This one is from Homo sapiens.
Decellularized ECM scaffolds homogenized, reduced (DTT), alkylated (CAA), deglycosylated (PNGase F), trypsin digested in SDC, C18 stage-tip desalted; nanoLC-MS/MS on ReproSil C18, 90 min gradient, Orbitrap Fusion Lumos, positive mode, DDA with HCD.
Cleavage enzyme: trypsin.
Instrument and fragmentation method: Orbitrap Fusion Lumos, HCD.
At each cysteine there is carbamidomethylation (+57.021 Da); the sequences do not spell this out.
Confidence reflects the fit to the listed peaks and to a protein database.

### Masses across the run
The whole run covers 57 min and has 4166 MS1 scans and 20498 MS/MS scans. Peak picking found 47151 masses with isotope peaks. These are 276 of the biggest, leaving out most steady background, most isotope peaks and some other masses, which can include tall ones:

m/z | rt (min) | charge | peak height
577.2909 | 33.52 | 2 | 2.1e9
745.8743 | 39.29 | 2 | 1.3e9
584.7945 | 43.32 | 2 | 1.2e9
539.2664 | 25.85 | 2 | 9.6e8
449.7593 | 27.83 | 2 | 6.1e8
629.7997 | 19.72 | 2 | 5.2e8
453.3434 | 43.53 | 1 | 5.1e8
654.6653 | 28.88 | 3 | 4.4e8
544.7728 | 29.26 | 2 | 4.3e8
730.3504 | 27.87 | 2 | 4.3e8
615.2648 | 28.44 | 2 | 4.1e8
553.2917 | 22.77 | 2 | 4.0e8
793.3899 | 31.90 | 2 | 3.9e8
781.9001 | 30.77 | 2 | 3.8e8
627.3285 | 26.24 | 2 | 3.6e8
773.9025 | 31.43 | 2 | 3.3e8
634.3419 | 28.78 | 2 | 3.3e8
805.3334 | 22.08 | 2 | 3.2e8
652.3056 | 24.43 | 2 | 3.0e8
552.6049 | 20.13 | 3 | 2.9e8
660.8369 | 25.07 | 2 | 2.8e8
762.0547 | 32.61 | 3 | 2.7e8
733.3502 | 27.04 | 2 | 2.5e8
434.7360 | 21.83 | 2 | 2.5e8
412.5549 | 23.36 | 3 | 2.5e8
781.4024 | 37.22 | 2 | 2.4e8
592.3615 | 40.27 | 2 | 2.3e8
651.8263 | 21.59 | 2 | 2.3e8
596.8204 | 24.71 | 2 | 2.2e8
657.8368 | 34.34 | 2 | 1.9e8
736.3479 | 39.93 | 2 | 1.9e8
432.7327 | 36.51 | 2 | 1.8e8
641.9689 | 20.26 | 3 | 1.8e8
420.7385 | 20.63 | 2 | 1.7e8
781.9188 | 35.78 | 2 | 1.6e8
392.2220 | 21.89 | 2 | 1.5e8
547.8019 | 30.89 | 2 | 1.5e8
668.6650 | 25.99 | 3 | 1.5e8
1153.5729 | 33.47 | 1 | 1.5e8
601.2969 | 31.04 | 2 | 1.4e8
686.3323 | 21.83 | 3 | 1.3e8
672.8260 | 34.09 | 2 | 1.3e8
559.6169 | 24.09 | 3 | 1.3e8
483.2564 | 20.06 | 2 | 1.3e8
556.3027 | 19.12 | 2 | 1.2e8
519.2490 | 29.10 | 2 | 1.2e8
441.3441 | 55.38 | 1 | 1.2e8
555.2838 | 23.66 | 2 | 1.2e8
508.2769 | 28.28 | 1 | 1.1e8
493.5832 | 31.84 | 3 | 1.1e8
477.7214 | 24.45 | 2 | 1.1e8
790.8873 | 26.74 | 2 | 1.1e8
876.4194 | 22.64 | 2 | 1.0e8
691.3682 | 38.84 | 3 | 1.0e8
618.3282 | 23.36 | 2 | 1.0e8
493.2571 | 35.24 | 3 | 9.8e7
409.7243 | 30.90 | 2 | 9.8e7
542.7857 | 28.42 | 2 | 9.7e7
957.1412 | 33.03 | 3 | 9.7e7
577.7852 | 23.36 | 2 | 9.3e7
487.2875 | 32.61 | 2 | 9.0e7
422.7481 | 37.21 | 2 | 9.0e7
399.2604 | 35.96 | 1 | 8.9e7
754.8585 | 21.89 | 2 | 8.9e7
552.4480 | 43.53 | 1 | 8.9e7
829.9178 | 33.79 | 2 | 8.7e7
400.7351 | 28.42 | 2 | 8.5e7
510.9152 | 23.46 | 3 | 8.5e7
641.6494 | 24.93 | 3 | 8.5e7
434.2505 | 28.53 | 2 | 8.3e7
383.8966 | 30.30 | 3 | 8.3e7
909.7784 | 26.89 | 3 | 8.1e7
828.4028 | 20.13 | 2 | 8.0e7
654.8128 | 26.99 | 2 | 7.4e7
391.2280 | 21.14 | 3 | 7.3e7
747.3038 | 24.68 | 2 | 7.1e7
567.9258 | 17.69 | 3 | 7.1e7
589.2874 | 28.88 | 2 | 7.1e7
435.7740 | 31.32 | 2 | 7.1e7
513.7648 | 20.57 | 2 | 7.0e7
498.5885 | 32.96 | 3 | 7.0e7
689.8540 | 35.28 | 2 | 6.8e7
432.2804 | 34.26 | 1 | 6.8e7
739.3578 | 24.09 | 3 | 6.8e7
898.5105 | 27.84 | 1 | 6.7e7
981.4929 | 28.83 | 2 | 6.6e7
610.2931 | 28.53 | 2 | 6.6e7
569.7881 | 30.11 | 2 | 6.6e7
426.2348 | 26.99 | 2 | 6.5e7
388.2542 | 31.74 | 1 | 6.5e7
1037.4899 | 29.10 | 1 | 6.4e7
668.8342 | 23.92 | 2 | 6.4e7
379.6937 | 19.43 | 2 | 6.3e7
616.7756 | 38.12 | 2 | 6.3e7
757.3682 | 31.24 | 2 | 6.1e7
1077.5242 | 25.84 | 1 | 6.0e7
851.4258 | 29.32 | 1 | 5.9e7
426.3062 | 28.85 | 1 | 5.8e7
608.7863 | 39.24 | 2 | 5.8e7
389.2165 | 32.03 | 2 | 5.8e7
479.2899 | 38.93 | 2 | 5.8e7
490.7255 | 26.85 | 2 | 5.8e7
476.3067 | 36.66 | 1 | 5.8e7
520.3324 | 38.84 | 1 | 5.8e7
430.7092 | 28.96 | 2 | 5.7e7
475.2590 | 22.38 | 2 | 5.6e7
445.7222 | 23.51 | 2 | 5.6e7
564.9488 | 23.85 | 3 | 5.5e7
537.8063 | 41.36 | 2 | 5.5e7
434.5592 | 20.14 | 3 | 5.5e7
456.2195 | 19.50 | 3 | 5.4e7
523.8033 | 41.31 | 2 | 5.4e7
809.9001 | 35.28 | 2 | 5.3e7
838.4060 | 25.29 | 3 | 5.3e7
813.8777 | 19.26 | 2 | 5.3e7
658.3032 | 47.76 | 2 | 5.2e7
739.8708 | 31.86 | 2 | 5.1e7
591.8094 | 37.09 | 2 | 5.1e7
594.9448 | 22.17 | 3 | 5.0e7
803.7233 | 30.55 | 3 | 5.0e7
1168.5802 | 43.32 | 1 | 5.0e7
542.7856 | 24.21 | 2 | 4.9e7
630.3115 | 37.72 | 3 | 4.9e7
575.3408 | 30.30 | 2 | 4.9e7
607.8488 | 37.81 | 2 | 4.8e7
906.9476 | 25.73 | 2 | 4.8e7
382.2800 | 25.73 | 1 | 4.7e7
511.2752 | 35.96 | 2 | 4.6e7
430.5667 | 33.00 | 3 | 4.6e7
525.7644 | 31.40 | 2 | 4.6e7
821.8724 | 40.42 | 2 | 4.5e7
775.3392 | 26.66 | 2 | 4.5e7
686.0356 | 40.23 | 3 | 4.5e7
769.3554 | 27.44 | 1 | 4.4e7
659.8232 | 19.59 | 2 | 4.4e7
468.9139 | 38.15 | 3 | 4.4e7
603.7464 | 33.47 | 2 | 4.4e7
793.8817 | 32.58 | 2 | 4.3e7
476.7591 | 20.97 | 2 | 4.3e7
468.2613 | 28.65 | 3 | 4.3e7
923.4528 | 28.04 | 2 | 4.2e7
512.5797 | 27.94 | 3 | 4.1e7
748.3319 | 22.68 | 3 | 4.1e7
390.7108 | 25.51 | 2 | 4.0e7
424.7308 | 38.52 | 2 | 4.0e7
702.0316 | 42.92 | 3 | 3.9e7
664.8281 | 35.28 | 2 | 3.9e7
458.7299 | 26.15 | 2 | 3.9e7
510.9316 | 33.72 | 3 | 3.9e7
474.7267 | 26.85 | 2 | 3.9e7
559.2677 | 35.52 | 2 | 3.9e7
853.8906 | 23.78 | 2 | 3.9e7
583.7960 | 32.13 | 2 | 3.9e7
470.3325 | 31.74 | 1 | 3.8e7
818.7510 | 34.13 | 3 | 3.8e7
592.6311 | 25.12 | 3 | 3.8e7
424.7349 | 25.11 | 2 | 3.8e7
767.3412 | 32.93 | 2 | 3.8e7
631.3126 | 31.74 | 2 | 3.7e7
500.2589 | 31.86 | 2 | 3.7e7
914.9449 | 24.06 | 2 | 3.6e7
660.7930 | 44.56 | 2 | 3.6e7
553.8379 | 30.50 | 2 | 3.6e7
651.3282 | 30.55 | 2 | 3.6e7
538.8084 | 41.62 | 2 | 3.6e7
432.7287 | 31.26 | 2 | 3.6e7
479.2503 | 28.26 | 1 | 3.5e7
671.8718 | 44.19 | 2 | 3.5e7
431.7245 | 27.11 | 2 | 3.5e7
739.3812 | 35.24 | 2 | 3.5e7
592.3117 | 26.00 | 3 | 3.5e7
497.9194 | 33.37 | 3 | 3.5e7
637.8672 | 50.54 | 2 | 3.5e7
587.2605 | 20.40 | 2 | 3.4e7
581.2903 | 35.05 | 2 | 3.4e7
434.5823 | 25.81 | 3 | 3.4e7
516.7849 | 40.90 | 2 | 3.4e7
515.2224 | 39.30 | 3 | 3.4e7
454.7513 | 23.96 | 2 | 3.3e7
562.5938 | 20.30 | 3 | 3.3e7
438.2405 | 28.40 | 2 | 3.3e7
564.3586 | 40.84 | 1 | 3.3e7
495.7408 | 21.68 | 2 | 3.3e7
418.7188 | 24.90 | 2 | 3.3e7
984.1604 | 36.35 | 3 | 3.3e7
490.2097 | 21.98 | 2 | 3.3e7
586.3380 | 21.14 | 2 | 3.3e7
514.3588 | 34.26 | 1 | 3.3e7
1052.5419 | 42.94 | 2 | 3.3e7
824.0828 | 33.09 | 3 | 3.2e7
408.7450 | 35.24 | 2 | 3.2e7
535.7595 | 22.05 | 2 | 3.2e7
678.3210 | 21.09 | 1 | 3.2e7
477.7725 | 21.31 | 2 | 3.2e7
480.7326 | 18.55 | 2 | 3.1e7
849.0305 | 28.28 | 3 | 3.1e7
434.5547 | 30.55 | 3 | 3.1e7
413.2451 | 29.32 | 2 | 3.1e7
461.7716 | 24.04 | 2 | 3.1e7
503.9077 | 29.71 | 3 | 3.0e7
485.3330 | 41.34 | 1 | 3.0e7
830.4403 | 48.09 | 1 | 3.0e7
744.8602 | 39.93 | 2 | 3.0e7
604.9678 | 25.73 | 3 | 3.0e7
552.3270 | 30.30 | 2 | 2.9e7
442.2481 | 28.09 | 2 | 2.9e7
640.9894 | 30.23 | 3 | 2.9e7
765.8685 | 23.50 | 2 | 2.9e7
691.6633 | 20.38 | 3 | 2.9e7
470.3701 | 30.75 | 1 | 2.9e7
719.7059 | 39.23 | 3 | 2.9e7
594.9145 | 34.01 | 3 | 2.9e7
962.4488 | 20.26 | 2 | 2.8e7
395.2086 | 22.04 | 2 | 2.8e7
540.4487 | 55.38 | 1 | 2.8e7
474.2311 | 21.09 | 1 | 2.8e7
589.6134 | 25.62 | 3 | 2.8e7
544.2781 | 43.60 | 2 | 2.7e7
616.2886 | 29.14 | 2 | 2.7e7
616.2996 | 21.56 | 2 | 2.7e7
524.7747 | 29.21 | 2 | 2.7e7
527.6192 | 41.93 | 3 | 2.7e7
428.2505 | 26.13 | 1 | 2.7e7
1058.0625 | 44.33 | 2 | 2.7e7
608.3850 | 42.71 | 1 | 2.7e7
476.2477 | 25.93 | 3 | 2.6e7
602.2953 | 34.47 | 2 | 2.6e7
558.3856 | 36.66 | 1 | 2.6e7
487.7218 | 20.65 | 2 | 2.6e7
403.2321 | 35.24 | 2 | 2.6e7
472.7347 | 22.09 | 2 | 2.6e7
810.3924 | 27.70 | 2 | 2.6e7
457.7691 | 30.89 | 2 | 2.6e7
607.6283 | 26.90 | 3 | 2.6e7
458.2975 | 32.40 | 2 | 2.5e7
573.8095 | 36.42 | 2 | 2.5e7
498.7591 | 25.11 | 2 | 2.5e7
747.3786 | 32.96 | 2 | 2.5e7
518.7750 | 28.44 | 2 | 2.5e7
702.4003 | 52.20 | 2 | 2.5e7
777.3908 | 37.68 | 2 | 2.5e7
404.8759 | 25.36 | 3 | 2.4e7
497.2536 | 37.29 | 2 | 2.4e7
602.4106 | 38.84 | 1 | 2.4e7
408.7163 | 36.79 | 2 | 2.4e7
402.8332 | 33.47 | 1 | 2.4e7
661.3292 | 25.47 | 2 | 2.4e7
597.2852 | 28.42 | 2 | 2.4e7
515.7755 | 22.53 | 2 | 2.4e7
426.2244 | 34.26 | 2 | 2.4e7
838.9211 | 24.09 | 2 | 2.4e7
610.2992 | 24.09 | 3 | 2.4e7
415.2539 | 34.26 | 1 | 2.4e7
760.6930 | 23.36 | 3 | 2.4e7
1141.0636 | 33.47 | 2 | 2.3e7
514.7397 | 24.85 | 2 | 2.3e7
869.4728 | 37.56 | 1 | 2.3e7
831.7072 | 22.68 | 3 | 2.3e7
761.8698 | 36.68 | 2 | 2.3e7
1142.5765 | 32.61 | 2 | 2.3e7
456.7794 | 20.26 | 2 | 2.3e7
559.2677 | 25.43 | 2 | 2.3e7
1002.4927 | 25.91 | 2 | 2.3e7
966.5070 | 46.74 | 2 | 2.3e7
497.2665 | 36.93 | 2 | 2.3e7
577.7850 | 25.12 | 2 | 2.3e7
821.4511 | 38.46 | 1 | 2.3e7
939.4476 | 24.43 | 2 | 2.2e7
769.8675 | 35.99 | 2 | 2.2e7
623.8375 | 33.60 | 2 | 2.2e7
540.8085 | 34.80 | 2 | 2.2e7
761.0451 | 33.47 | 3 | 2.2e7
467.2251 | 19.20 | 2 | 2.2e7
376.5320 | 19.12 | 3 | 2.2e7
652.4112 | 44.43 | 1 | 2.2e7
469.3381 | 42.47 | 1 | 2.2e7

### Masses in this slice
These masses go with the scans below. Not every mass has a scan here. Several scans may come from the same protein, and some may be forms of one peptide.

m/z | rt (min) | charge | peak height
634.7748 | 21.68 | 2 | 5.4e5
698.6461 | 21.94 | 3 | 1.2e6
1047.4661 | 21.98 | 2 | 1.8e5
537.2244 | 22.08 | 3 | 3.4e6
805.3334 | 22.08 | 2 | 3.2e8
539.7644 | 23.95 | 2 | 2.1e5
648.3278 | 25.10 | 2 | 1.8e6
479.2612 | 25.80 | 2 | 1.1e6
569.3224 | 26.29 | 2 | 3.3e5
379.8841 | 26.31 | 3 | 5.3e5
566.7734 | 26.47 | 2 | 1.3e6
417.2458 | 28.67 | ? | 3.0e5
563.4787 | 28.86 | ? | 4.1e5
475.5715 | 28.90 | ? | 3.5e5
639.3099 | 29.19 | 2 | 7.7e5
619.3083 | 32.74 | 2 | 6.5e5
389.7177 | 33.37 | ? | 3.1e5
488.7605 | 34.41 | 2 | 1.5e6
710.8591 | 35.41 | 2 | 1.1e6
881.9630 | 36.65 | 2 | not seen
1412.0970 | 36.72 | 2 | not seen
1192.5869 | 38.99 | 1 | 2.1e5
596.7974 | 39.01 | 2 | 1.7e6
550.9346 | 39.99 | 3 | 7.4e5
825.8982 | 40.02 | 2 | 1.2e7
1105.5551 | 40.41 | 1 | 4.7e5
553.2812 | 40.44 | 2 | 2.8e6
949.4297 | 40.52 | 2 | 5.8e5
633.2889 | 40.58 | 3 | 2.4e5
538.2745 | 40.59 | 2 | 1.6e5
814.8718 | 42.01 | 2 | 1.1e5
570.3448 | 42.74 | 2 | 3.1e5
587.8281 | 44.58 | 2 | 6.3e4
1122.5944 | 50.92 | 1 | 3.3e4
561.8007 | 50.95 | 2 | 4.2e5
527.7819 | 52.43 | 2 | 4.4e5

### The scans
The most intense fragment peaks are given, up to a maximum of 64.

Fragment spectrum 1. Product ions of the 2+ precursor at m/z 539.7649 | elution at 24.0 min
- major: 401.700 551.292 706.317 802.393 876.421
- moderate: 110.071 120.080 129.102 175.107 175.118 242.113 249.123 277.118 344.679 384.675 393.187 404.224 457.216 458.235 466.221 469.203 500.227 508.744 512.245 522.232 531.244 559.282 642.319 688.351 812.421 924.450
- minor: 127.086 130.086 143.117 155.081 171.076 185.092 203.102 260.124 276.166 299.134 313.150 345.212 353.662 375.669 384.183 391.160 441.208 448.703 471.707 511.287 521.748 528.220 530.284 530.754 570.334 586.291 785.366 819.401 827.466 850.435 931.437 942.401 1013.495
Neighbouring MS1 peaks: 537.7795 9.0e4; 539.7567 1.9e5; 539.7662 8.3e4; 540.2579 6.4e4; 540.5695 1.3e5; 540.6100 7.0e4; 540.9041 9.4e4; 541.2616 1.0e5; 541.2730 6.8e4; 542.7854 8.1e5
What each peak is: 175.118 is y1 +R, 458.235 is y4 +PGE, 559.282 is y5 +T, 706.317 is y6 +M[+15.9949], 353.662 is y6 2+, 819.401 is y7 +I, 876.421 is y8 +G, 203.102 is b2 +TT, 260.124 is b3 +G, 441.208 is y4-NH3, 642.319 is y6-CH4SO, 812.421 is y8-CH4SO, 185.092 is b2-H2O, 242.113 is b3-H2O, 175.107 is a2, 530.754 is parent-H2O 2+, 531.244 is parent-NH3 2+
Proposed peptide: TTGIM[+15.9949]TPGER
Certainty: 99%
Source protein: Mitochondrial carnitine/acylcarnitine carrier protein (SLC25A20, O43772)

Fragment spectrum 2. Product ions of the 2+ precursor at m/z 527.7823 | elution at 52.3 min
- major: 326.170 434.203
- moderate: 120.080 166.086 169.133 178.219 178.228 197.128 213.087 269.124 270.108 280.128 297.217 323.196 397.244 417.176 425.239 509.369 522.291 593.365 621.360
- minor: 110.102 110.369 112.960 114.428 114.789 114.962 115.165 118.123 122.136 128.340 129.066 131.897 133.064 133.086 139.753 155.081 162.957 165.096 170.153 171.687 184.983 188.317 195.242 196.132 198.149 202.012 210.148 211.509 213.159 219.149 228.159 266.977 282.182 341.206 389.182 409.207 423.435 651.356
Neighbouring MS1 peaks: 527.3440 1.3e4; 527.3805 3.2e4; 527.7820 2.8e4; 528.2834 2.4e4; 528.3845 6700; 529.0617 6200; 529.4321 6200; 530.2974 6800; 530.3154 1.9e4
What each peak is: no assignments
Proposed peptide: unknown

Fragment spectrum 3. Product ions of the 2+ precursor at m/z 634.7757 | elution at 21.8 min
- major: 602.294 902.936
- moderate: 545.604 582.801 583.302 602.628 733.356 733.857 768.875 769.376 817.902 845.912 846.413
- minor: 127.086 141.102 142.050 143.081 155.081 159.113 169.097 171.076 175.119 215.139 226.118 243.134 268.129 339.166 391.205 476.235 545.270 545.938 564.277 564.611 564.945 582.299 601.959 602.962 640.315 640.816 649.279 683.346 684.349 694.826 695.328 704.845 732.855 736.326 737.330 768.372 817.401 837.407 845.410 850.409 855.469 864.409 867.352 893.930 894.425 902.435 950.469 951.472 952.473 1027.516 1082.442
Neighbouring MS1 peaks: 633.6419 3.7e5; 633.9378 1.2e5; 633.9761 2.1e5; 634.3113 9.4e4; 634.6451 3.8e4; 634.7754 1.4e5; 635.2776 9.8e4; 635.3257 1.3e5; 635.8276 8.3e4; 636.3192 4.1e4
What each peak is: 175.119 is y1 +R, 649.279 is y5, 867.352 is y7 +SM, 1082.442 is y9 +SQ, 169.097 is b2-H2O, 159.113 is a2
Proposed peptide: SVSQSMSEEER
Certainty: 45%
Source protein: Selenide, water dikinase 2 (SEPHS2, Q99611), if the peptide is right

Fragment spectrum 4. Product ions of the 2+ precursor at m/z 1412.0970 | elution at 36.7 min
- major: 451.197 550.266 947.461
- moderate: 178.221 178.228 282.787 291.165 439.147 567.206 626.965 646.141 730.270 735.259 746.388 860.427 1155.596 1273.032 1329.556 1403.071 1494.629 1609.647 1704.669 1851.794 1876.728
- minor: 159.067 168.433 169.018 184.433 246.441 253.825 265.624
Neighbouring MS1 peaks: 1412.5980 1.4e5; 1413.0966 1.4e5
What each peak is: 291.165 is y3 +SGK, 451.197 is y4 +C, 550.266 is y5 +V, 746.388 is y7 +PV, 860.427 is y9 +GG, 947.461 is y10 +S, 1494.629 is y15, 1609.647 is y16 +D, 1851.794 is y19 +GGK, 1273.032 is y25 2+, 439.147 is b3 +MFC, 567.206 is b5 +AG, 730.270 is b6 +Y, 1329.556 is b12, 1704.669 is b15 +SCQ, 1876.728 is b17 +GD, 1403.071 is parent-H2O 2+
Proposed peptide: MFCAGYLEGGKDSCQGDSGGPVVCSGK
Certainty: 99%
Source protein: Serine protease 1 (PRSS1, P00760, Bos taurus), a common contaminant

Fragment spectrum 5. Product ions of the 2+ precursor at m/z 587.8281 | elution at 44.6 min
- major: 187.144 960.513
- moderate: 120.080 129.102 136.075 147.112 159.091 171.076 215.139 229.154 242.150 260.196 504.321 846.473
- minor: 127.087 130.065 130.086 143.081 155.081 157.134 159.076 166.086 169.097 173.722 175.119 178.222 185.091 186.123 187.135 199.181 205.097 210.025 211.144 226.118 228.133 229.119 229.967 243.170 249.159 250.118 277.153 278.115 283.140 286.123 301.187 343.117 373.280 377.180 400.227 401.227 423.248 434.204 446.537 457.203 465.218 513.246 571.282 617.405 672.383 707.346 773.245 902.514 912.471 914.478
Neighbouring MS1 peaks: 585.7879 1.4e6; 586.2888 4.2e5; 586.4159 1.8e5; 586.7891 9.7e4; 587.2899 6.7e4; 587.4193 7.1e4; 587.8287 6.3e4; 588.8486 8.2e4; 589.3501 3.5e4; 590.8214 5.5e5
What each peak is: 147.112 is y1 +K, 260.196 is y2 +I, 373.280 is y3 +L, 504.321 is y4 +M, 617.405 is y5 +I, 846.473 is y7 +ND, 960.513 is y8 +N, 215.139 is b2 +TL, 129.102 is y1-H2O, 130.086 is y1-NH3, 243.170 is y2-NH3, 187.144 is a2, 301.187 is a3, 457.203 is LNND internal
Proposed peptide: TLNNDIMLIK
Certainty: 99%
Source protein: Serine protease 1 (PRSS1, P00760, Bos taurus), a common contaminant

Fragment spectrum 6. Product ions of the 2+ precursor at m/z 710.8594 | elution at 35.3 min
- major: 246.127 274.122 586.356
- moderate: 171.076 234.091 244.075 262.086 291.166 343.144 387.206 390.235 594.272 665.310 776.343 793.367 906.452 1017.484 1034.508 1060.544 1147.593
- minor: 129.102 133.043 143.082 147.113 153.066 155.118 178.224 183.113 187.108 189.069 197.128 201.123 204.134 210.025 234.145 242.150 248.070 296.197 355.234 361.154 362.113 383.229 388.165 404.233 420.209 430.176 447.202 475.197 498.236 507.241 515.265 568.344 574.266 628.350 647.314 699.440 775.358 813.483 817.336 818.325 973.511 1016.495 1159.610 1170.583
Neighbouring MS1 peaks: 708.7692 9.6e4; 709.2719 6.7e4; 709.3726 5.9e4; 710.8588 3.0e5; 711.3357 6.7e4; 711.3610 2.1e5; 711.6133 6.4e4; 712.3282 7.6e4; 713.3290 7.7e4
What each peak is: 147.113 is y1 +K, 234.145 is y2 +S, 420.209 is y4 +GE, 507.241 is y5 +S, 594.272 is y6 +S, 665.310 is y7 +A, 793.367 is y8 +Q, 906.452 is y9 +I, 1034.508 is y10 +Q, 1147.593 is y11 +L, 274.122 is b2 +CL, 387.206 is b3 +L, 515.265 is b4 +Q, 628.350 is b5 +I, 129.102 is y1-H2O, 775.358 is y8-H2O, 776.343 is y8-NH3, 1016.495 is y10-H2O, 1017.484 is y10-NH3, 498.236 is b4-NH3, 133.043 is a1, 246.127 is a2, 242.150 is LQ internal, 355.234 is LLQ internal
Proposed peptide: CLLQIQASSGESK
Certainty: 99%
Source protein: Mitochondrial carnitine/acylcarnitine carrier protein (SLC25A20, O43772)

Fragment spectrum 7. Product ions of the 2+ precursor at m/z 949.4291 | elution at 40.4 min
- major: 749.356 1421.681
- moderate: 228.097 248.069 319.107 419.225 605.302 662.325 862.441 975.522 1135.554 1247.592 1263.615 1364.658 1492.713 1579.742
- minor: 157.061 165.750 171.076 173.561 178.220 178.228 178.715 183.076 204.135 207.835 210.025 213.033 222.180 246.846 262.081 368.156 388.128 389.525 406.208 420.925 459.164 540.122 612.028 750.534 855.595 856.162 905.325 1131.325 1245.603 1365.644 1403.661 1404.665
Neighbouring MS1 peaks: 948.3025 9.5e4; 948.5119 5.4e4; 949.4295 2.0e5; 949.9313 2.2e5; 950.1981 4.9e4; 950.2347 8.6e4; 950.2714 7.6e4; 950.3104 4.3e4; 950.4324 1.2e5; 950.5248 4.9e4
What each peak is: 419.225 is y4, 605.302 is y5 +W, 662.325 is y6 +G, 749.356 is y7 +S, 862.441 is y8 +I, 975.522 is y9 +L, 1135.554 is y10 +C, 1263.615 is y11 +Q, 1364.658 is y12 +T, 1421.681 is y13 +G, 1492.713 is y14 +A, 1579.742 is y15 +S, 248.069 is b2 +SC, 319.107 is b3 +A, 1245.603 is y11-H2O, 1403.661 is y13-H2O, 1404.665 is y13-NH3, 388.128 is b4-H2O, 459.164 is b5-H2O, 905.325 is b9-H2O
Proposed peptide: SCASAGTQCLISGWGNTK
Certainty: 99%
Source protein: Serine protease 1 (PRSS1, P00760, Bos taurus), a common contaminant

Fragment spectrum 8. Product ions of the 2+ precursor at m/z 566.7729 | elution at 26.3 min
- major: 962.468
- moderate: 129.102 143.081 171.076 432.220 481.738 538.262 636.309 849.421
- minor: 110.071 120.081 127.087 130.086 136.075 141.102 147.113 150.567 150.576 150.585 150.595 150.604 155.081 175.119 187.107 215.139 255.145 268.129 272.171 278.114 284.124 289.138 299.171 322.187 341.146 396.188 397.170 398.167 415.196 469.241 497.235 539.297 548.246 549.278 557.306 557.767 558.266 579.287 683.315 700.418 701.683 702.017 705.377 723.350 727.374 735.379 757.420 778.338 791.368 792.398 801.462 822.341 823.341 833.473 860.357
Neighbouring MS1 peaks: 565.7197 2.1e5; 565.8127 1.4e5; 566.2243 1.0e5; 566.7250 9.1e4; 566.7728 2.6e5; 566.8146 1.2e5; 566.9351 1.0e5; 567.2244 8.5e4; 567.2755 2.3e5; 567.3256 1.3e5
What each peak is: 175.119 is y1 +R, 432.220 is y4 +P[+15.9949]GS, 579.287 is y5 +F, 636.309 is y6 +G, 735.379 is y7 +V, 792.398 is y8 +G, 849.421 is y9 +G, 962.468 is y10 +P[+15.9949], 481.738 is y10 2+, 538.262 is y11 2+ +P[+15.9949], 171.076 is b2 +GP[+15.9949], 284.124 is b3 +P[+15.9949], 341.146 is b4 +G, 398.167 is b5 +G, 497.235 is b6 +V, 415.196 is y4-NH3, 683.315 is b8-H2O, 143.081 is a2, 469.241 is a6, 557.767 is parent-H2O 2+, 120.081 is Imm-F, 558.266 is parent-H2O 2+ M+1
Proposed peptide: GP[+15.9949]P[+15.9949]GGVGFP[+15.9949]GSR
Certainty: 75%
Source protein: Collagen alpha-1(IV) chain (COL4A1, P02462), if the peptide is right

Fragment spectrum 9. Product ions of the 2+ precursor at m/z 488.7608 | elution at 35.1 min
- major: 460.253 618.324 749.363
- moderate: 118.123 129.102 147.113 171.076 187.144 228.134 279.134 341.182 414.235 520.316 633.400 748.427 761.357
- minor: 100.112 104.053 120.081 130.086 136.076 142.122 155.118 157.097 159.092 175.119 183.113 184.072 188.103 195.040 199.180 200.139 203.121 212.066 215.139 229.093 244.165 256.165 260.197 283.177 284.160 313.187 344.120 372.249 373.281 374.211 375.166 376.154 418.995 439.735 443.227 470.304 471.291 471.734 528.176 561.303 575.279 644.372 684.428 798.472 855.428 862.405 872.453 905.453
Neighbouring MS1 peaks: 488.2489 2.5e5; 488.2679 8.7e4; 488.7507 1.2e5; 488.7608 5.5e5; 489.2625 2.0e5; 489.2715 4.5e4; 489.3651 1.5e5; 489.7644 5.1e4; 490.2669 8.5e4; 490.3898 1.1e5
Against scan 5, the neutral mass is about 198.13 Da lighter. The peaks in common include scan 5's y1, y2 and y3.
What each peak is: 147.113 is y1 +K, 260.197 is y2 +I, 373.281 is y3 +L, 520.316 is y4 +M[+15.9949], 633.400 is y5 +I, 748.427 is y6 +D, 229.093 is b2 +NN, 344.120 is b3 +D, 129.102 is y1-H2O, 130.086 is y1-NH3, 684.428 is y6-CH4SO, 798.472 is y7-CH4SO, 212.066 is b2-NH3, 104.053 is Imm-M
Proposed peptide: NNDIM[+15.9949]LIK
Certainty: 99%
Source protein: Serine protease 1 (PRSS1, P00760, Bos taurus) (or a close relative), a common contaminant

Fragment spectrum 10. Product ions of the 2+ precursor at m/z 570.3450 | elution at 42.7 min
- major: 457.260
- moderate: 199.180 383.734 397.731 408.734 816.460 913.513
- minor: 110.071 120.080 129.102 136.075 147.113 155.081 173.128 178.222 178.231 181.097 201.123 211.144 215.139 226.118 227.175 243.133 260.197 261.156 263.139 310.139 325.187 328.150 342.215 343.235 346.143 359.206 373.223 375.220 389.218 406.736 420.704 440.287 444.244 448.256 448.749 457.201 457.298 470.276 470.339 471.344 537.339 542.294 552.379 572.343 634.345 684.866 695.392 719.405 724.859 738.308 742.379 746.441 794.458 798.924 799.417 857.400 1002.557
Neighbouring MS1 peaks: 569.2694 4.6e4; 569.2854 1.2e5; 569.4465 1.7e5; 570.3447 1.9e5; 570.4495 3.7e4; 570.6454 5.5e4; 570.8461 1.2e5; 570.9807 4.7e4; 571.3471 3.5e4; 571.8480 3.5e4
What each peak is: 444.244 is y4, 572.343 is y5 +K, 719.405 is y6 +F, 816.460 is y7 +P, 408.734 is y7 2+, 913.513 is y8 +P, 457.260 is y8 2+, 227.175 is b2 +LL, 201.123 is y2-H2O, 448.256 is y8-H2O 2+, 448.749 is y8-NH3 2+, 199.180 is a2, 211.144 is LP internal, 226.118 is PQ internal, 325.187 is PQV internal, 373.223 is PFK internal, 470.276 is PPFK internal, 120.080 is Imm-F
Proposed peptide: LLPPFKPQVT
Certainty: 99%
Source protein: RAC-beta serine/threonine-protein kinase (AKT2, P31751)

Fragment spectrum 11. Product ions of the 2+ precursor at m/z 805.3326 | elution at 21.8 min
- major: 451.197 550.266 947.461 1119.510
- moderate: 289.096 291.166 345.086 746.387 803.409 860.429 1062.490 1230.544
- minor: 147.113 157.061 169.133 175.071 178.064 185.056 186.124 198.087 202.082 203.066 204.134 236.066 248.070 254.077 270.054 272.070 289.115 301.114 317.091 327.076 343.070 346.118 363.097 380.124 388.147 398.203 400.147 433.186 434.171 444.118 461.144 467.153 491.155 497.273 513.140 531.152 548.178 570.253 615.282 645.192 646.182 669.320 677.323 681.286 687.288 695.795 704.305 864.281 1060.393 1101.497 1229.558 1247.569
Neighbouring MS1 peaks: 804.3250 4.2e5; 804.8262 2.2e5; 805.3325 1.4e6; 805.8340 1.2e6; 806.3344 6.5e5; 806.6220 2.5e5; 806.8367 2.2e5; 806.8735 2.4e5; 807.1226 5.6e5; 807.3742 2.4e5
Relative to scan 4, the neutral mass is about 1213.53 Da lighter. Shared peaks include scan 4's y3, y4, y5, y7, y9 and y10.
What each peak is: 147.113 is y1 +K, 204.134 is y2 +G, 291.166 is y3 +S, 451.197 is y4 +C, 550.266 is y5 +V, 746.387 is y7 +PV, 803.409 is y8 +G, 860.429 is y9 +G, 947.461 is y10 +S, 1062.490 is y11 +D, 1119.510 is y12 +G, 1247.569 is y13 +Q, 704.305 is y14 2+ +C, 203.066 is b2 +DS, 363.097 is b3 +C, 491.155 is b4 +Q, 548.178 is b5 +G, 864.281 is b9, 1060.393 is b11 +PV, 186.124 is y2-H2O, 433.186 is y4-H2O, 434.171 is y4-NH3, 1101.497 is y12-H2O, 1229.558 is y13-H2O, 1230.544 is y13-NH3, 615.282 is y13-H2O 2+, 695.795 is y14-NH3 2+, 185.056 is b2-H2O, 345.086 is b3-H2O, 531.152 is b5-NH3, 645.192 is b6-H2O, 646.182 is b6-NH3, 175.071 is a2, 202.082 is SGG internal, 248.070 is SC internal, 289.096 is CQ internal, 301.114 is QGD internal, 346.118 is CQG internal, 388.147 is QGDS internal, 461.144 is CQGD internal
Proposed peptide: DSCQGDSGGPVVCSGK
Certainty: 99%
Source protein: Serine protease 1 (PRSS1, P00760, Bos taurus), a common contaminant

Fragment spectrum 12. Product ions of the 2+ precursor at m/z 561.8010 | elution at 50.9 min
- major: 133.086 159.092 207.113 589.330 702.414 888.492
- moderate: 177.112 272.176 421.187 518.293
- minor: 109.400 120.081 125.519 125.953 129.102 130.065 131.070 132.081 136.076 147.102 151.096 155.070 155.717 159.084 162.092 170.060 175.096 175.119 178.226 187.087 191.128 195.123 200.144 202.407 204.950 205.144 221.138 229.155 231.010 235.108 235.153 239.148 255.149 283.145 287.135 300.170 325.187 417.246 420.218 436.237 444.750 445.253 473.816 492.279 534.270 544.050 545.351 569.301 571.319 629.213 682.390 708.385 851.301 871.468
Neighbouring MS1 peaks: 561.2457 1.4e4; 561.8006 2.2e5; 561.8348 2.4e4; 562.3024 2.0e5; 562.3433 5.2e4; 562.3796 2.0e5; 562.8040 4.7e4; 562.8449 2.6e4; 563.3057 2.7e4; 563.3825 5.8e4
What each peak is: 175.119 is y1 +R, 417.246 is y3 +IE, 518.293 is y4 +T, 589.330 is y5 +A, 702.414 is y6 +L, 888.492 is y7 +W, 444.750 is y7 2+, 235.108 is b2 +SF, 421.187 is b3 +W, 534.270 is b4 +L, 287.135 is y2-NH3, 571.319 is y5-H2O, 871.468 is y7-NH3, 436.237 is y7-NH3 2+, 207.113 is a2, 272.176 is WL-CO internal, 300.170 is WL internal, 120.081 is Imm-F, 159.092 is Imm-W, 445.253 is y7 2+ M+1
Proposed peptide: SFWLATIER
Certainty: 99%
Source protein: Collagen alpha-1(IV) chain (COL4A1, P02462)

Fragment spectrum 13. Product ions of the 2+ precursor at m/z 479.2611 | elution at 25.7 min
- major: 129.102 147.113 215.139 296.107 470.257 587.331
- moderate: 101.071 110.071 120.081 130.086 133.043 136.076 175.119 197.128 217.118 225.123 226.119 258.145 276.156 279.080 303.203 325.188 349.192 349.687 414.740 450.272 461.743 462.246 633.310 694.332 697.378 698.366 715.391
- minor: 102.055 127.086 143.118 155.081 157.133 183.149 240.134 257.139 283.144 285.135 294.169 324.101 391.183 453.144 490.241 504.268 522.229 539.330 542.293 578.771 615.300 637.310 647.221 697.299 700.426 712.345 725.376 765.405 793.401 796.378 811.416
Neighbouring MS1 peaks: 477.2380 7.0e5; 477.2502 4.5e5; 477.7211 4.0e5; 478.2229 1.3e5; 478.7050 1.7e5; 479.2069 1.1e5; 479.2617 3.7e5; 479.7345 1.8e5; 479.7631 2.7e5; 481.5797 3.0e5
What each peak is: 147.113 is y1 +K, 303.203 is y3 +GV, 450.272 is y4 +F, 587.331 is y5 +H, 294.169 is y5 2+, 715.391 is y6 +Q, 414.740 is y7 2+ +I, 712.345 is b6, 811.416 is b7 +V, 129.102 is y1-H2O, 130.086 is y1-NH3, 698.366 is y6-NH3, 349.687 is y6-NH3 2+, 225.123 is b2-H2O, 490.241 is b4-H2O, 637.310 is b5-H2O, 694.332 is b6-H2O, 793.401 is b7-H2O, 102.055 is a1, 215.139 is a2, 470.257 is parent-H2O 2+, 257.139 is HF-CO internal, 285.135 is HF internal, 101.071 is Imm-Q, 110.071 is Imm-H, 120.081 is Imm-F
Proposed peptide: EIQHFGVK
Certainty: 99%
Source protein: 17-beta-hydroxysteroid dehydrogenase type 6 (HSD17B6, O14756)

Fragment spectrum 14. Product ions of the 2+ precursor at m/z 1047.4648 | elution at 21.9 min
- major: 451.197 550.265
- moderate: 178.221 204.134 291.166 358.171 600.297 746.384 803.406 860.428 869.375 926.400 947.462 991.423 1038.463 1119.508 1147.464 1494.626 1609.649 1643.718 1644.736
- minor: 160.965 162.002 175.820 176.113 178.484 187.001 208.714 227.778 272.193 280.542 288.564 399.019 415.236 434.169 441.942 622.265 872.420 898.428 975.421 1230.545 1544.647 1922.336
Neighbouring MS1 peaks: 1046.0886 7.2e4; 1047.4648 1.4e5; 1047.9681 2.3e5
Relative to scan 11, the neutral mass is about 484.26 Da heavier. Recurring here: that scan's y3, y4, y5, y7, y8, y9, y10 and y12. Moved by the same mass: that scan's b4 to 975.421 (b9 here), b11 to 1544.647 (b16 here).
What each peak is: 204.134 is y2 +GK, 291.166 is y3 +S, 451.197 is y4 +C, 550.265 is y5 +V, 746.384 is y7 +PV, 803.406 is y8 +G, 860.428 is y9 +G, 947.462 is y10 +S, 1119.508 is y12 +GD, 1494.626 is y15 +SCQ, 1609.649 is y16 +D, 869.375 is y17 2+ +K, 926.400 is y19 2+ +GG, 600.297 is b6, 975.421 is b9 +SCQ, 1147.464 is b11 +GD, 1544.647 is b16, 1643.718 is b17 +V, 434.169 is y4-NH3, 1230.545 is y13-NH3, 1038.463 is parent-H2O 2+, 358.171 is GGKD internal
Proposed peptide: LEGGKDSCQGDSGGPVVCSGK
Certainty: 99%
Source protein: Serine protease 1 (PRSS1, P00760, Bos taurus), a common contaminant

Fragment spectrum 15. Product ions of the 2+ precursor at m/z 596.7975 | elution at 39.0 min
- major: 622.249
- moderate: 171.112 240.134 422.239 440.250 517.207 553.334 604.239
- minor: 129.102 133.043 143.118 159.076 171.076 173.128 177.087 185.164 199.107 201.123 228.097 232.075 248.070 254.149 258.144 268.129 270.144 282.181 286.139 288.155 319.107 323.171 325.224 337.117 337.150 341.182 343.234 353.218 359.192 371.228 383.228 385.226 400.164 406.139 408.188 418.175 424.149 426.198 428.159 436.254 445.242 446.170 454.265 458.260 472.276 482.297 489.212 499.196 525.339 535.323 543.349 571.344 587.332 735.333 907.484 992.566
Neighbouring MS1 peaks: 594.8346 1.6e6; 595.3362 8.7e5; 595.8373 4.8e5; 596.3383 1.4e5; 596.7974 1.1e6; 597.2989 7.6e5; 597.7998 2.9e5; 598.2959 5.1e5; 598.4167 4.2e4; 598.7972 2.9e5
What each peak is: 177.087 is y2 +AS, 337.117 is y3 +C, 424.149 is y4 +S, 622.249 is y6 +PT, 735.333 is y7 +L, 171.112 is b2 +VA, 258.144 is b3 +S, 371.228 is b4 +I, 458.260 is b5 +S, 571.344 is b6 +L, 159.076 is y2-H2O, 319.107 is y3-H2O, 406.139 is y4-H2O, 604.239 is y6-H2O, 240.134 is b3-H2O, 353.218 is b4-H2O, 440.250 is b5-H2O, 553.334 is b6-H2O, 143.118 is a2, 343.234 is a4, 543.349 is a6, 173.128 is SI-CO internal, 199.107 is PT internal, 201.123 is SI internal, 232.075 is CA internal, 248.070 is SC internal, 268.129 is PTS-H2O internal, 270.144 is SIS-H2O internal, 286.139 is PTS internal, 288.155 is SIS internal, 359.192 is ASIS internal, 446.170 is PTSC internal, 517.207 is PTSCA internal, 133.043 is Imm-C(cam)
Proposed peptide: VASISLPTSCAS
Certainty: 99%
Source protein: Serine protease 1 (PRSS1, P00760, Bos taurus), a common contaminant

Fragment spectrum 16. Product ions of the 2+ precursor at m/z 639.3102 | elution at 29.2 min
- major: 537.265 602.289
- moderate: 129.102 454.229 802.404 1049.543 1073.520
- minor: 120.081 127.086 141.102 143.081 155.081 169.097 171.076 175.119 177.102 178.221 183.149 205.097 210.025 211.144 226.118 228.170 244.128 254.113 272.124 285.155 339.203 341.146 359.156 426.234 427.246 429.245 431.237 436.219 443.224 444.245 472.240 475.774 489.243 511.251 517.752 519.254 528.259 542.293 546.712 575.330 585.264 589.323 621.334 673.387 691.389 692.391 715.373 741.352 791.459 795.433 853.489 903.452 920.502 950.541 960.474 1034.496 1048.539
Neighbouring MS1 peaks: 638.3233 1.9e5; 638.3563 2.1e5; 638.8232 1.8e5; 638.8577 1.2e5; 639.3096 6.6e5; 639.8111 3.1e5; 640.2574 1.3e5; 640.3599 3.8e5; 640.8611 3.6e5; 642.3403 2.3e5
What each peak is: 175.119 is y1 +R, 489.243 is y5, 602.289 is y6 +P[+15.9949], 715.373 is y7 +L, 802.404 is y8 +S, 903.452 is y9 +T, 960.474 is y10 +G, 1073.520 is y11 +P[+15.9949], 537.265 is y11 2+, 205.097 is b2 +GF, 585.264 is y6-NH3, 443.224 is y9-H2O 2+, 528.259 is y11-H2O 2+, 177.102 is a2, 143.081 is P[+15.9949]G-CO internal, 171.076 is P[+15.9949]G internal, 254.113 is P[+15.9949]GT-H2O internal, 272.124 is P[+15.9949]GT internal, 359.156 is P[+15.9949]GTS internal, 472.240 is P[+15.9949]GTSL internal, 120.081 is Imm-F
Proposed peptide: GFP[+15.9949]GTSLP[+15.9949]GP[+15.9949]SGR
Certainty: 75%
Source protein: Collagen alpha-1(IV) chain (COL4A1, P02462), if the peptide is right

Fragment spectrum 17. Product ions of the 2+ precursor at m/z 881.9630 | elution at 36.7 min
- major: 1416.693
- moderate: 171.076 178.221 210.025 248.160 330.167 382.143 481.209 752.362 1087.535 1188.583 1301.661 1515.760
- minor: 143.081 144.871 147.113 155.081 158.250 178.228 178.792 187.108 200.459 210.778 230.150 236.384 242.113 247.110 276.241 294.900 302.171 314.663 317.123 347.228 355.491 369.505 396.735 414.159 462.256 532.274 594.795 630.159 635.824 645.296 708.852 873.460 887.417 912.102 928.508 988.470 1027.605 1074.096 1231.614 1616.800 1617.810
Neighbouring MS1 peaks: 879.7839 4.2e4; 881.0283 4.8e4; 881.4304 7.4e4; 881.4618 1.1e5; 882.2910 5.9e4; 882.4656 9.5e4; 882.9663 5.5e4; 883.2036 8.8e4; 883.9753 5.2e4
What each peak is: 147.113 is y1 +K, 248.160 is y2 +T, 347.228 is y3 +V, 462.256 is y4 +D, 645.296 is b6, 887.417 is b8 +LE, 988.470 is b9 +T, 1087.535 is b10 +V, 1188.583 is b11 +T, 594.795 is b11 2+, 1301.661 is b12 +L, 1416.693 is b13 +D, 708.852 is b13 2+, 1515.760 is b14 +V, 1616.800 is b15 +T, 230.150 is y2-H2O, 302.171 is TVT internal, 330.167 is ETV internal, 1617.810 is b15 M+1
Proposed peptide: GQTSDRLETVTLDVTK
Certainty: 99%
Source protein: 17-beta-hydroxysteroid dehydrogenase type 6 (HSD17B6, O14756) (or a close relative)

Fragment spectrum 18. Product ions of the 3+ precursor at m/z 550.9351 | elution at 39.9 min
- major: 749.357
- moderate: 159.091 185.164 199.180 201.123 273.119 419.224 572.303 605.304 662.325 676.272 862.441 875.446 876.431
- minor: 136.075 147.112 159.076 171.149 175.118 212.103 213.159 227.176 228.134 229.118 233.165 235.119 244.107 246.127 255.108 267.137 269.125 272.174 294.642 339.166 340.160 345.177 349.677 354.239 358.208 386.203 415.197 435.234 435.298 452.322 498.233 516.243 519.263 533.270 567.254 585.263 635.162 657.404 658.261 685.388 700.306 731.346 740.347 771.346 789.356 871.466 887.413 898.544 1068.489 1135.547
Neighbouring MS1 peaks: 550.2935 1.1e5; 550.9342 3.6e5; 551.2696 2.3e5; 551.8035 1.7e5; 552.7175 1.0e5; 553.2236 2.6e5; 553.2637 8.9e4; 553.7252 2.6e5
Compared with scan 7, this peptide measures about 247.06 Da lighter. Recurring here: that scan's y4, y5, y6, y7, y8 and y10.
What each peak is: 147.112 is y1 +K, 419.224 is y4 +GNT, 605.304 is y5 +W, 662.325 is y6 +G, 749.357 is y7 +S, 862.441 is y8 +I, 1135.547 is y10 +CL, 159.076 is b2 +AS, 516.243 is b6, 676.272 is b7 +C, 789.356 is b8 +L, 345.177 is y3-NH3, 294.642 is y5-NH3 2+, 731.346 is y7-H2O, 212.103 is b3-H2O, 269.125 is b4-H2O, 498.233 is b6-H2O, 658.261 is b7-H2O, 771.346 is b8-H2O, 199.180 is LI-CO internal, 201.123 is IS internal, 227.176 is LI internal, 244.107 is GW internal, 255.108 is GNT-H2O internal, 273.119 is GNT internal, 159.091 is Imm-W
Proposed peptide: ASAGTQCLISGWGNTK
Certainty: 99%
Source protein: Serine protease 1 (PRSS1, P00760, Bos taurus), a common contaminant

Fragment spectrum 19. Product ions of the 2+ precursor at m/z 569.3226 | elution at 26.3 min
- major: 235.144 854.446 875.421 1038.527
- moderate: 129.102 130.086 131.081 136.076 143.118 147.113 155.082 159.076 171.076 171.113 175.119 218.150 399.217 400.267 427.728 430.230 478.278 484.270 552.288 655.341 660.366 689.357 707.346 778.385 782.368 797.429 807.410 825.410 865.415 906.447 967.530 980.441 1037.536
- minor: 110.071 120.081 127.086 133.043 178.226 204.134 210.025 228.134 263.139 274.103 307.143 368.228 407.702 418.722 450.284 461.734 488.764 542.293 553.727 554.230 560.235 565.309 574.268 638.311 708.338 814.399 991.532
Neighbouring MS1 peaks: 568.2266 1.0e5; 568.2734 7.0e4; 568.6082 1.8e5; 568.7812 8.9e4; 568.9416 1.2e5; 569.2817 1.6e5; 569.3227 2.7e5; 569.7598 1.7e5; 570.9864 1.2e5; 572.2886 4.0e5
What each peak is: 147.113 is y1 +K, 218.150 is y2 +A, 660.366 is y6, 797.429 is y7 +H, 399.217 is y7 2+, 854.446 is y8 +G, 427.728 is y8 2+, 967.530 is y9 +L, 484.270 is y9 2+, 171.113 is b2 +GI, 478.278 is b5 +LGH, 565.309 is b6 +S, 807.410 is b8 +QN, 991.532 is b10 +LA, 129.102 is y1-H2O, 130.086 is y1-NH3, 418.722 is y8-H2O 2+, 143.118 is a2, 450.284 is a5, 110.071 is Imm-H
Proposed peptide: GILGHSQNLAK
Certainty: 99%
Source protein: Selenide, water dikinase 2 (SEPHS2, Q99611)

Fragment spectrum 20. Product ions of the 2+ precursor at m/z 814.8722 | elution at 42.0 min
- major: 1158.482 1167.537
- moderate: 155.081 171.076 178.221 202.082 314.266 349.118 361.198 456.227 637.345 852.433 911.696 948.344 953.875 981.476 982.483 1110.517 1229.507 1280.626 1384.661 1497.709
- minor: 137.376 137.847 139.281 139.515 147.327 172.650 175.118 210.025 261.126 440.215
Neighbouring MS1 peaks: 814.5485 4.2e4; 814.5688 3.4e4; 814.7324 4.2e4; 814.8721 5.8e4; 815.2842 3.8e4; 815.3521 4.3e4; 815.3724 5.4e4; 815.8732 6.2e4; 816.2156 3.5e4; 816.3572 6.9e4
What each peak is: 175.118 is y1 +R, 361.198 is y2 +W, 637.345 is y4 +YL, 852.433 is y6 +NT, 981.476 is y7 +E, 1110.517 is y8 +E, 1167.537 is y9 +G, 1280.626 is y10 +L, 202.082 is b2 +SN, 349.118 is b3 +M[+15.9949], 261.126 is M[+15.9949]L internal, 982.483 is y7 M+1
Proposed peptide: SNM[+15.9949]LGEENTYLWR
Certainty: 99%
Source protein: Solute carrier family 25 member 3 (SLC25A3, Q00325)

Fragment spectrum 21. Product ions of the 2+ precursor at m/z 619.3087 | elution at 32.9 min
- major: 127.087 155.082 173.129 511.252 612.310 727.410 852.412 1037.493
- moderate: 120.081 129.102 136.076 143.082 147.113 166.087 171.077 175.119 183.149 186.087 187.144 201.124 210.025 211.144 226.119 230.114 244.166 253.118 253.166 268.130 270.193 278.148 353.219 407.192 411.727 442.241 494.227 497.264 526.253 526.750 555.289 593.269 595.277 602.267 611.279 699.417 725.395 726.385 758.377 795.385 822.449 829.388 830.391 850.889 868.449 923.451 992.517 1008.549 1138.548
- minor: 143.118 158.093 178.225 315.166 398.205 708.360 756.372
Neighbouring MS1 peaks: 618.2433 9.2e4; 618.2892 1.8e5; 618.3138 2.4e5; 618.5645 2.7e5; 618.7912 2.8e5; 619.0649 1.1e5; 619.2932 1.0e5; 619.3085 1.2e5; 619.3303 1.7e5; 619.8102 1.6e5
What each peak is: 147.113 is y1 +K, 494.227 is y4 +MSE, 595.277 is y5 +T, 708.360 is y6 +L, 795.385 is y7 +S, 852.412 is y8 +G, 923.451 is y9 +A, 1037.493 is y10 +N, 201.124 is b2 +SL, 315.166 is b3 +N, 129.102 is y1-H2O, 726.385 is b8-H2O, 173.129 is a2
Proposed peptide: SLNAGSLTMSEK
Certainty: 99%
Source protein: UTP--glucose-1-phosphate uridylyltransferase (UGP2, Q16851)

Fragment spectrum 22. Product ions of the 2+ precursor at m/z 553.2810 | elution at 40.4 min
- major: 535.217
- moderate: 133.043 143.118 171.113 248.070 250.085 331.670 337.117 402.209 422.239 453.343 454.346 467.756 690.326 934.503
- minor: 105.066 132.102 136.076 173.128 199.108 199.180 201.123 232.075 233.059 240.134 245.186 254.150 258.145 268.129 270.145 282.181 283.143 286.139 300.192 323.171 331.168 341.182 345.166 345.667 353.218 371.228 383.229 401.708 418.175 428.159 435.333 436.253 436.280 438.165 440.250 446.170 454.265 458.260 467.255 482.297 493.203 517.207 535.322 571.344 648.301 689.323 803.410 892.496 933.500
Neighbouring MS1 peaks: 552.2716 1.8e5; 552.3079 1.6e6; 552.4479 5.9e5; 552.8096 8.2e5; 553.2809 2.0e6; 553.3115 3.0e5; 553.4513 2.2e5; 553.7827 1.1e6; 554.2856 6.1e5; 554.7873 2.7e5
Against scan 15, the neutral mass is about 87.03 Da lighter. Recurring here: that scan's b2, b3, b4, b5 and b6. Shifted by that mass: scan 15's y3 to 250.085 (y2 here), y4 to 337.117 (y3 here), y6 to 535.217 (y5 here), y7 to 648.301 (y6 here).
What each peak is: 250.085 is y2 +CA, 337.117 is y3 +S, 438.165 is y4 +T, 535.217 is y5 +P, 648.301 is y6 +L, 171.113 is b2 +VA, 258.145 is b3 +S, 371.228 is b4 +I, 458.260 is b5 +S, 571.344 is b6 +L, 232.075 is y2-H2O, 517.207 is y5-H2O, 240.134 is b3-H2O, 353.218 is b4-H2O, 440.250 is b5-H2O, 143.118 is a2, 268.129 is PTS-H2O internal, 286.139 is PTS internal, 446.170 is PTSC internal, 133.043 is Imm-C(cam)
Proposed peptide: VASISLPTSCA
Certainty: 99%
Source protein: Serine protease 1 (PRSS1, P00760, Bos taurus), a common contaminant

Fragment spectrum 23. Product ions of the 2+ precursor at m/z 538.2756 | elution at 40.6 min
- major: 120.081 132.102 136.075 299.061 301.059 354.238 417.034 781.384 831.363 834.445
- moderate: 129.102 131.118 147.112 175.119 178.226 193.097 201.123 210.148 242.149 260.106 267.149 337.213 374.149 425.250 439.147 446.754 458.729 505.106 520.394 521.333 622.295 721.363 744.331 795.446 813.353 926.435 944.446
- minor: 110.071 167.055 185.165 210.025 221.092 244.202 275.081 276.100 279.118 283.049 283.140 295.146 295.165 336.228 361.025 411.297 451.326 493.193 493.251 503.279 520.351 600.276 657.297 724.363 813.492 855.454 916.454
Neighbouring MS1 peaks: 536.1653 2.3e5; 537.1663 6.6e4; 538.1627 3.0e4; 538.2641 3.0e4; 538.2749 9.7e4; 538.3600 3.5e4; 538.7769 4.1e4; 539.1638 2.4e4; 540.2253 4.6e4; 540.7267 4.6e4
What each peak is: 132.102 is y1 +L, 855.454 is y8, 221.092 is b2 +GY, 600.276 is b5 +ELH, 657.297 is b6 +G, 744.331 is b7 +S, 831.363 is b8 +S, 944.446 is b9 +L, 813.353 is b8-H2O, 926.435 is b9-H2O, 193.097 is a2, 916.454 is a9, 110.071 is Imm-H, 136.075 is Imm-Y
Proposed peptide: GYELHGSSLL
Certainty: 99%
Source protein: Sushi repeat-containing protein SRPX (SRPX, P78539)

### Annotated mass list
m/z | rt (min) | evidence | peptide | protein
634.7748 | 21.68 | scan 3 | SVSQSMSEEER (only a guess) | SEPHS2, if the peptide is right
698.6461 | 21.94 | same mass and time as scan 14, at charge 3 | LEGGKDSCQGDSGGPVVCSGK | PRSS1 of Bos taurus, a contaminant
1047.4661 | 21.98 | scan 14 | LEGGKDSCQGDSGGPVVCSGK | PRSS1 of Bos taurus, a contaminant
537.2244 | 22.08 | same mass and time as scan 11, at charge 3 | DSCQGDSGGPVVCSGK | PRSS1 of Bos taurus, a contaminant
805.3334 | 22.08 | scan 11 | DSCQGDSGGPVVCSGK | PRSS1 of Bos taurus, a contaminant
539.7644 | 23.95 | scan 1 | TTGIM[+15.9949]TPGER | SLC25A20
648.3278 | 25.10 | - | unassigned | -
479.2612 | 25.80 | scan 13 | EIQHFGVK | HSD17B6
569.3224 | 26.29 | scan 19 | GILGHSQNLAK | SEPHS2
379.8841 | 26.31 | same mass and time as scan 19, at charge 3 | GILGHSQNLAK | SEPHS2
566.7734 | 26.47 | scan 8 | GP[+15.9949]P[+15.9949]GGVGFP[+15.9949]GSR (uncertain) | COL4A1, if the peptide is right
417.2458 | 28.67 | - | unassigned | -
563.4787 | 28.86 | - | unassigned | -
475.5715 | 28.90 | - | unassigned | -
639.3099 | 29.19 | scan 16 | GFP[+15.9949]GTSLP[+15.9949]GP[+15.9949]SGR (uncertain) | COL4A1, if the peptide is right
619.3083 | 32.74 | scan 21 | SLNAGSLTMSEK | UGP2
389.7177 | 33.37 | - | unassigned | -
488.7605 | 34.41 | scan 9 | NNDIM[+15.9949]LIK | PRSS1 of Bos taurus (or a close relative), a contaminant
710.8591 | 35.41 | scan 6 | CLLQIQASSGESK | SLC25A20
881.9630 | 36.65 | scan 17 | GQTSDRLETVTLDVTK | HSD17B6 (or a close relative)
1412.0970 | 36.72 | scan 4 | MFCAGYLEGGKDSCQGDSGGPVVCSGK | PRSS1 of Bos taurus, a contaminant
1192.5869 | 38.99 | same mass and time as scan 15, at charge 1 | VASISLPTSCAS | PRSS1 of Bos taurus, a contaminant
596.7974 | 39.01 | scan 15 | VASISLPTSCAS | PRSS1 of Bos taurus, a contaminant
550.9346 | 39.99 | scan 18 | ASAGTQCLISGWGNTK | PRSS1 of Bos taurus, a contaminant
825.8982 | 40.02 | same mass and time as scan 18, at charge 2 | ASAGTQCLISGWGNTK | PRSS1 of Bos taurus, a contaminant
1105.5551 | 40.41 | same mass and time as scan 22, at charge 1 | VASISLPTSCA | PRSS1 of Bos taurus, a contaminant
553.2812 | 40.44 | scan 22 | VASISLPTSCA | PRSS1 of Bos taurus, a contaminant
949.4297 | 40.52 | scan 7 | SCASAGTQCLISGWGNTK | PRSS1 of Bos taurus, a contaminant
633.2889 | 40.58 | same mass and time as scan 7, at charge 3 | SCASAGTQCLISGWGNTK | PRSS1 of Bos taurus, a contaminant
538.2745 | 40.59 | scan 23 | GYELHGSSLL | SRPX
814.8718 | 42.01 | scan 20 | SNM[+15.9949]LGEENTYLWR | SLC25A3
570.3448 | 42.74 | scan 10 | LLPPFKPQVT | AKT2
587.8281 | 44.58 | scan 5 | TLNNDIMLIK | PRSS1 of Bos taurus, a contaminant
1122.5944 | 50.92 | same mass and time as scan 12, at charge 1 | SFWLATIER | COL4A1
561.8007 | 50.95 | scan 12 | SFWLATIER | COL4A1
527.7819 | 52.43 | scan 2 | unassigned | -

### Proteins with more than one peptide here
- Scans 1 and 6: 2 peptides of Mitochondrial carnitine/acylcarnitine carrier protein (SLC25A20, O43772). These scans cover residues 124-133 and 136-148 of its 301 residues.
- Scans 4, 5, 7, 9, 11, 14, 15, 18 and 22: 9 peptides of Serine protease 1 (PRSS1, P00760, Bos taurus), a common contaminant. These scans cover residues 103-112, 123-148 and 183-209 of its 246 residues. 1 of the peptides could also come from a close relative.
- Scans 13 and 17: 2 peptides of 17-beta-hydroxysteroid dehydrogenase type 6 (HSD17B6, O14756). These scans cover residues 71-86 and 193-200 of its 317 residues. 1 of the peptides could also come from a close relative.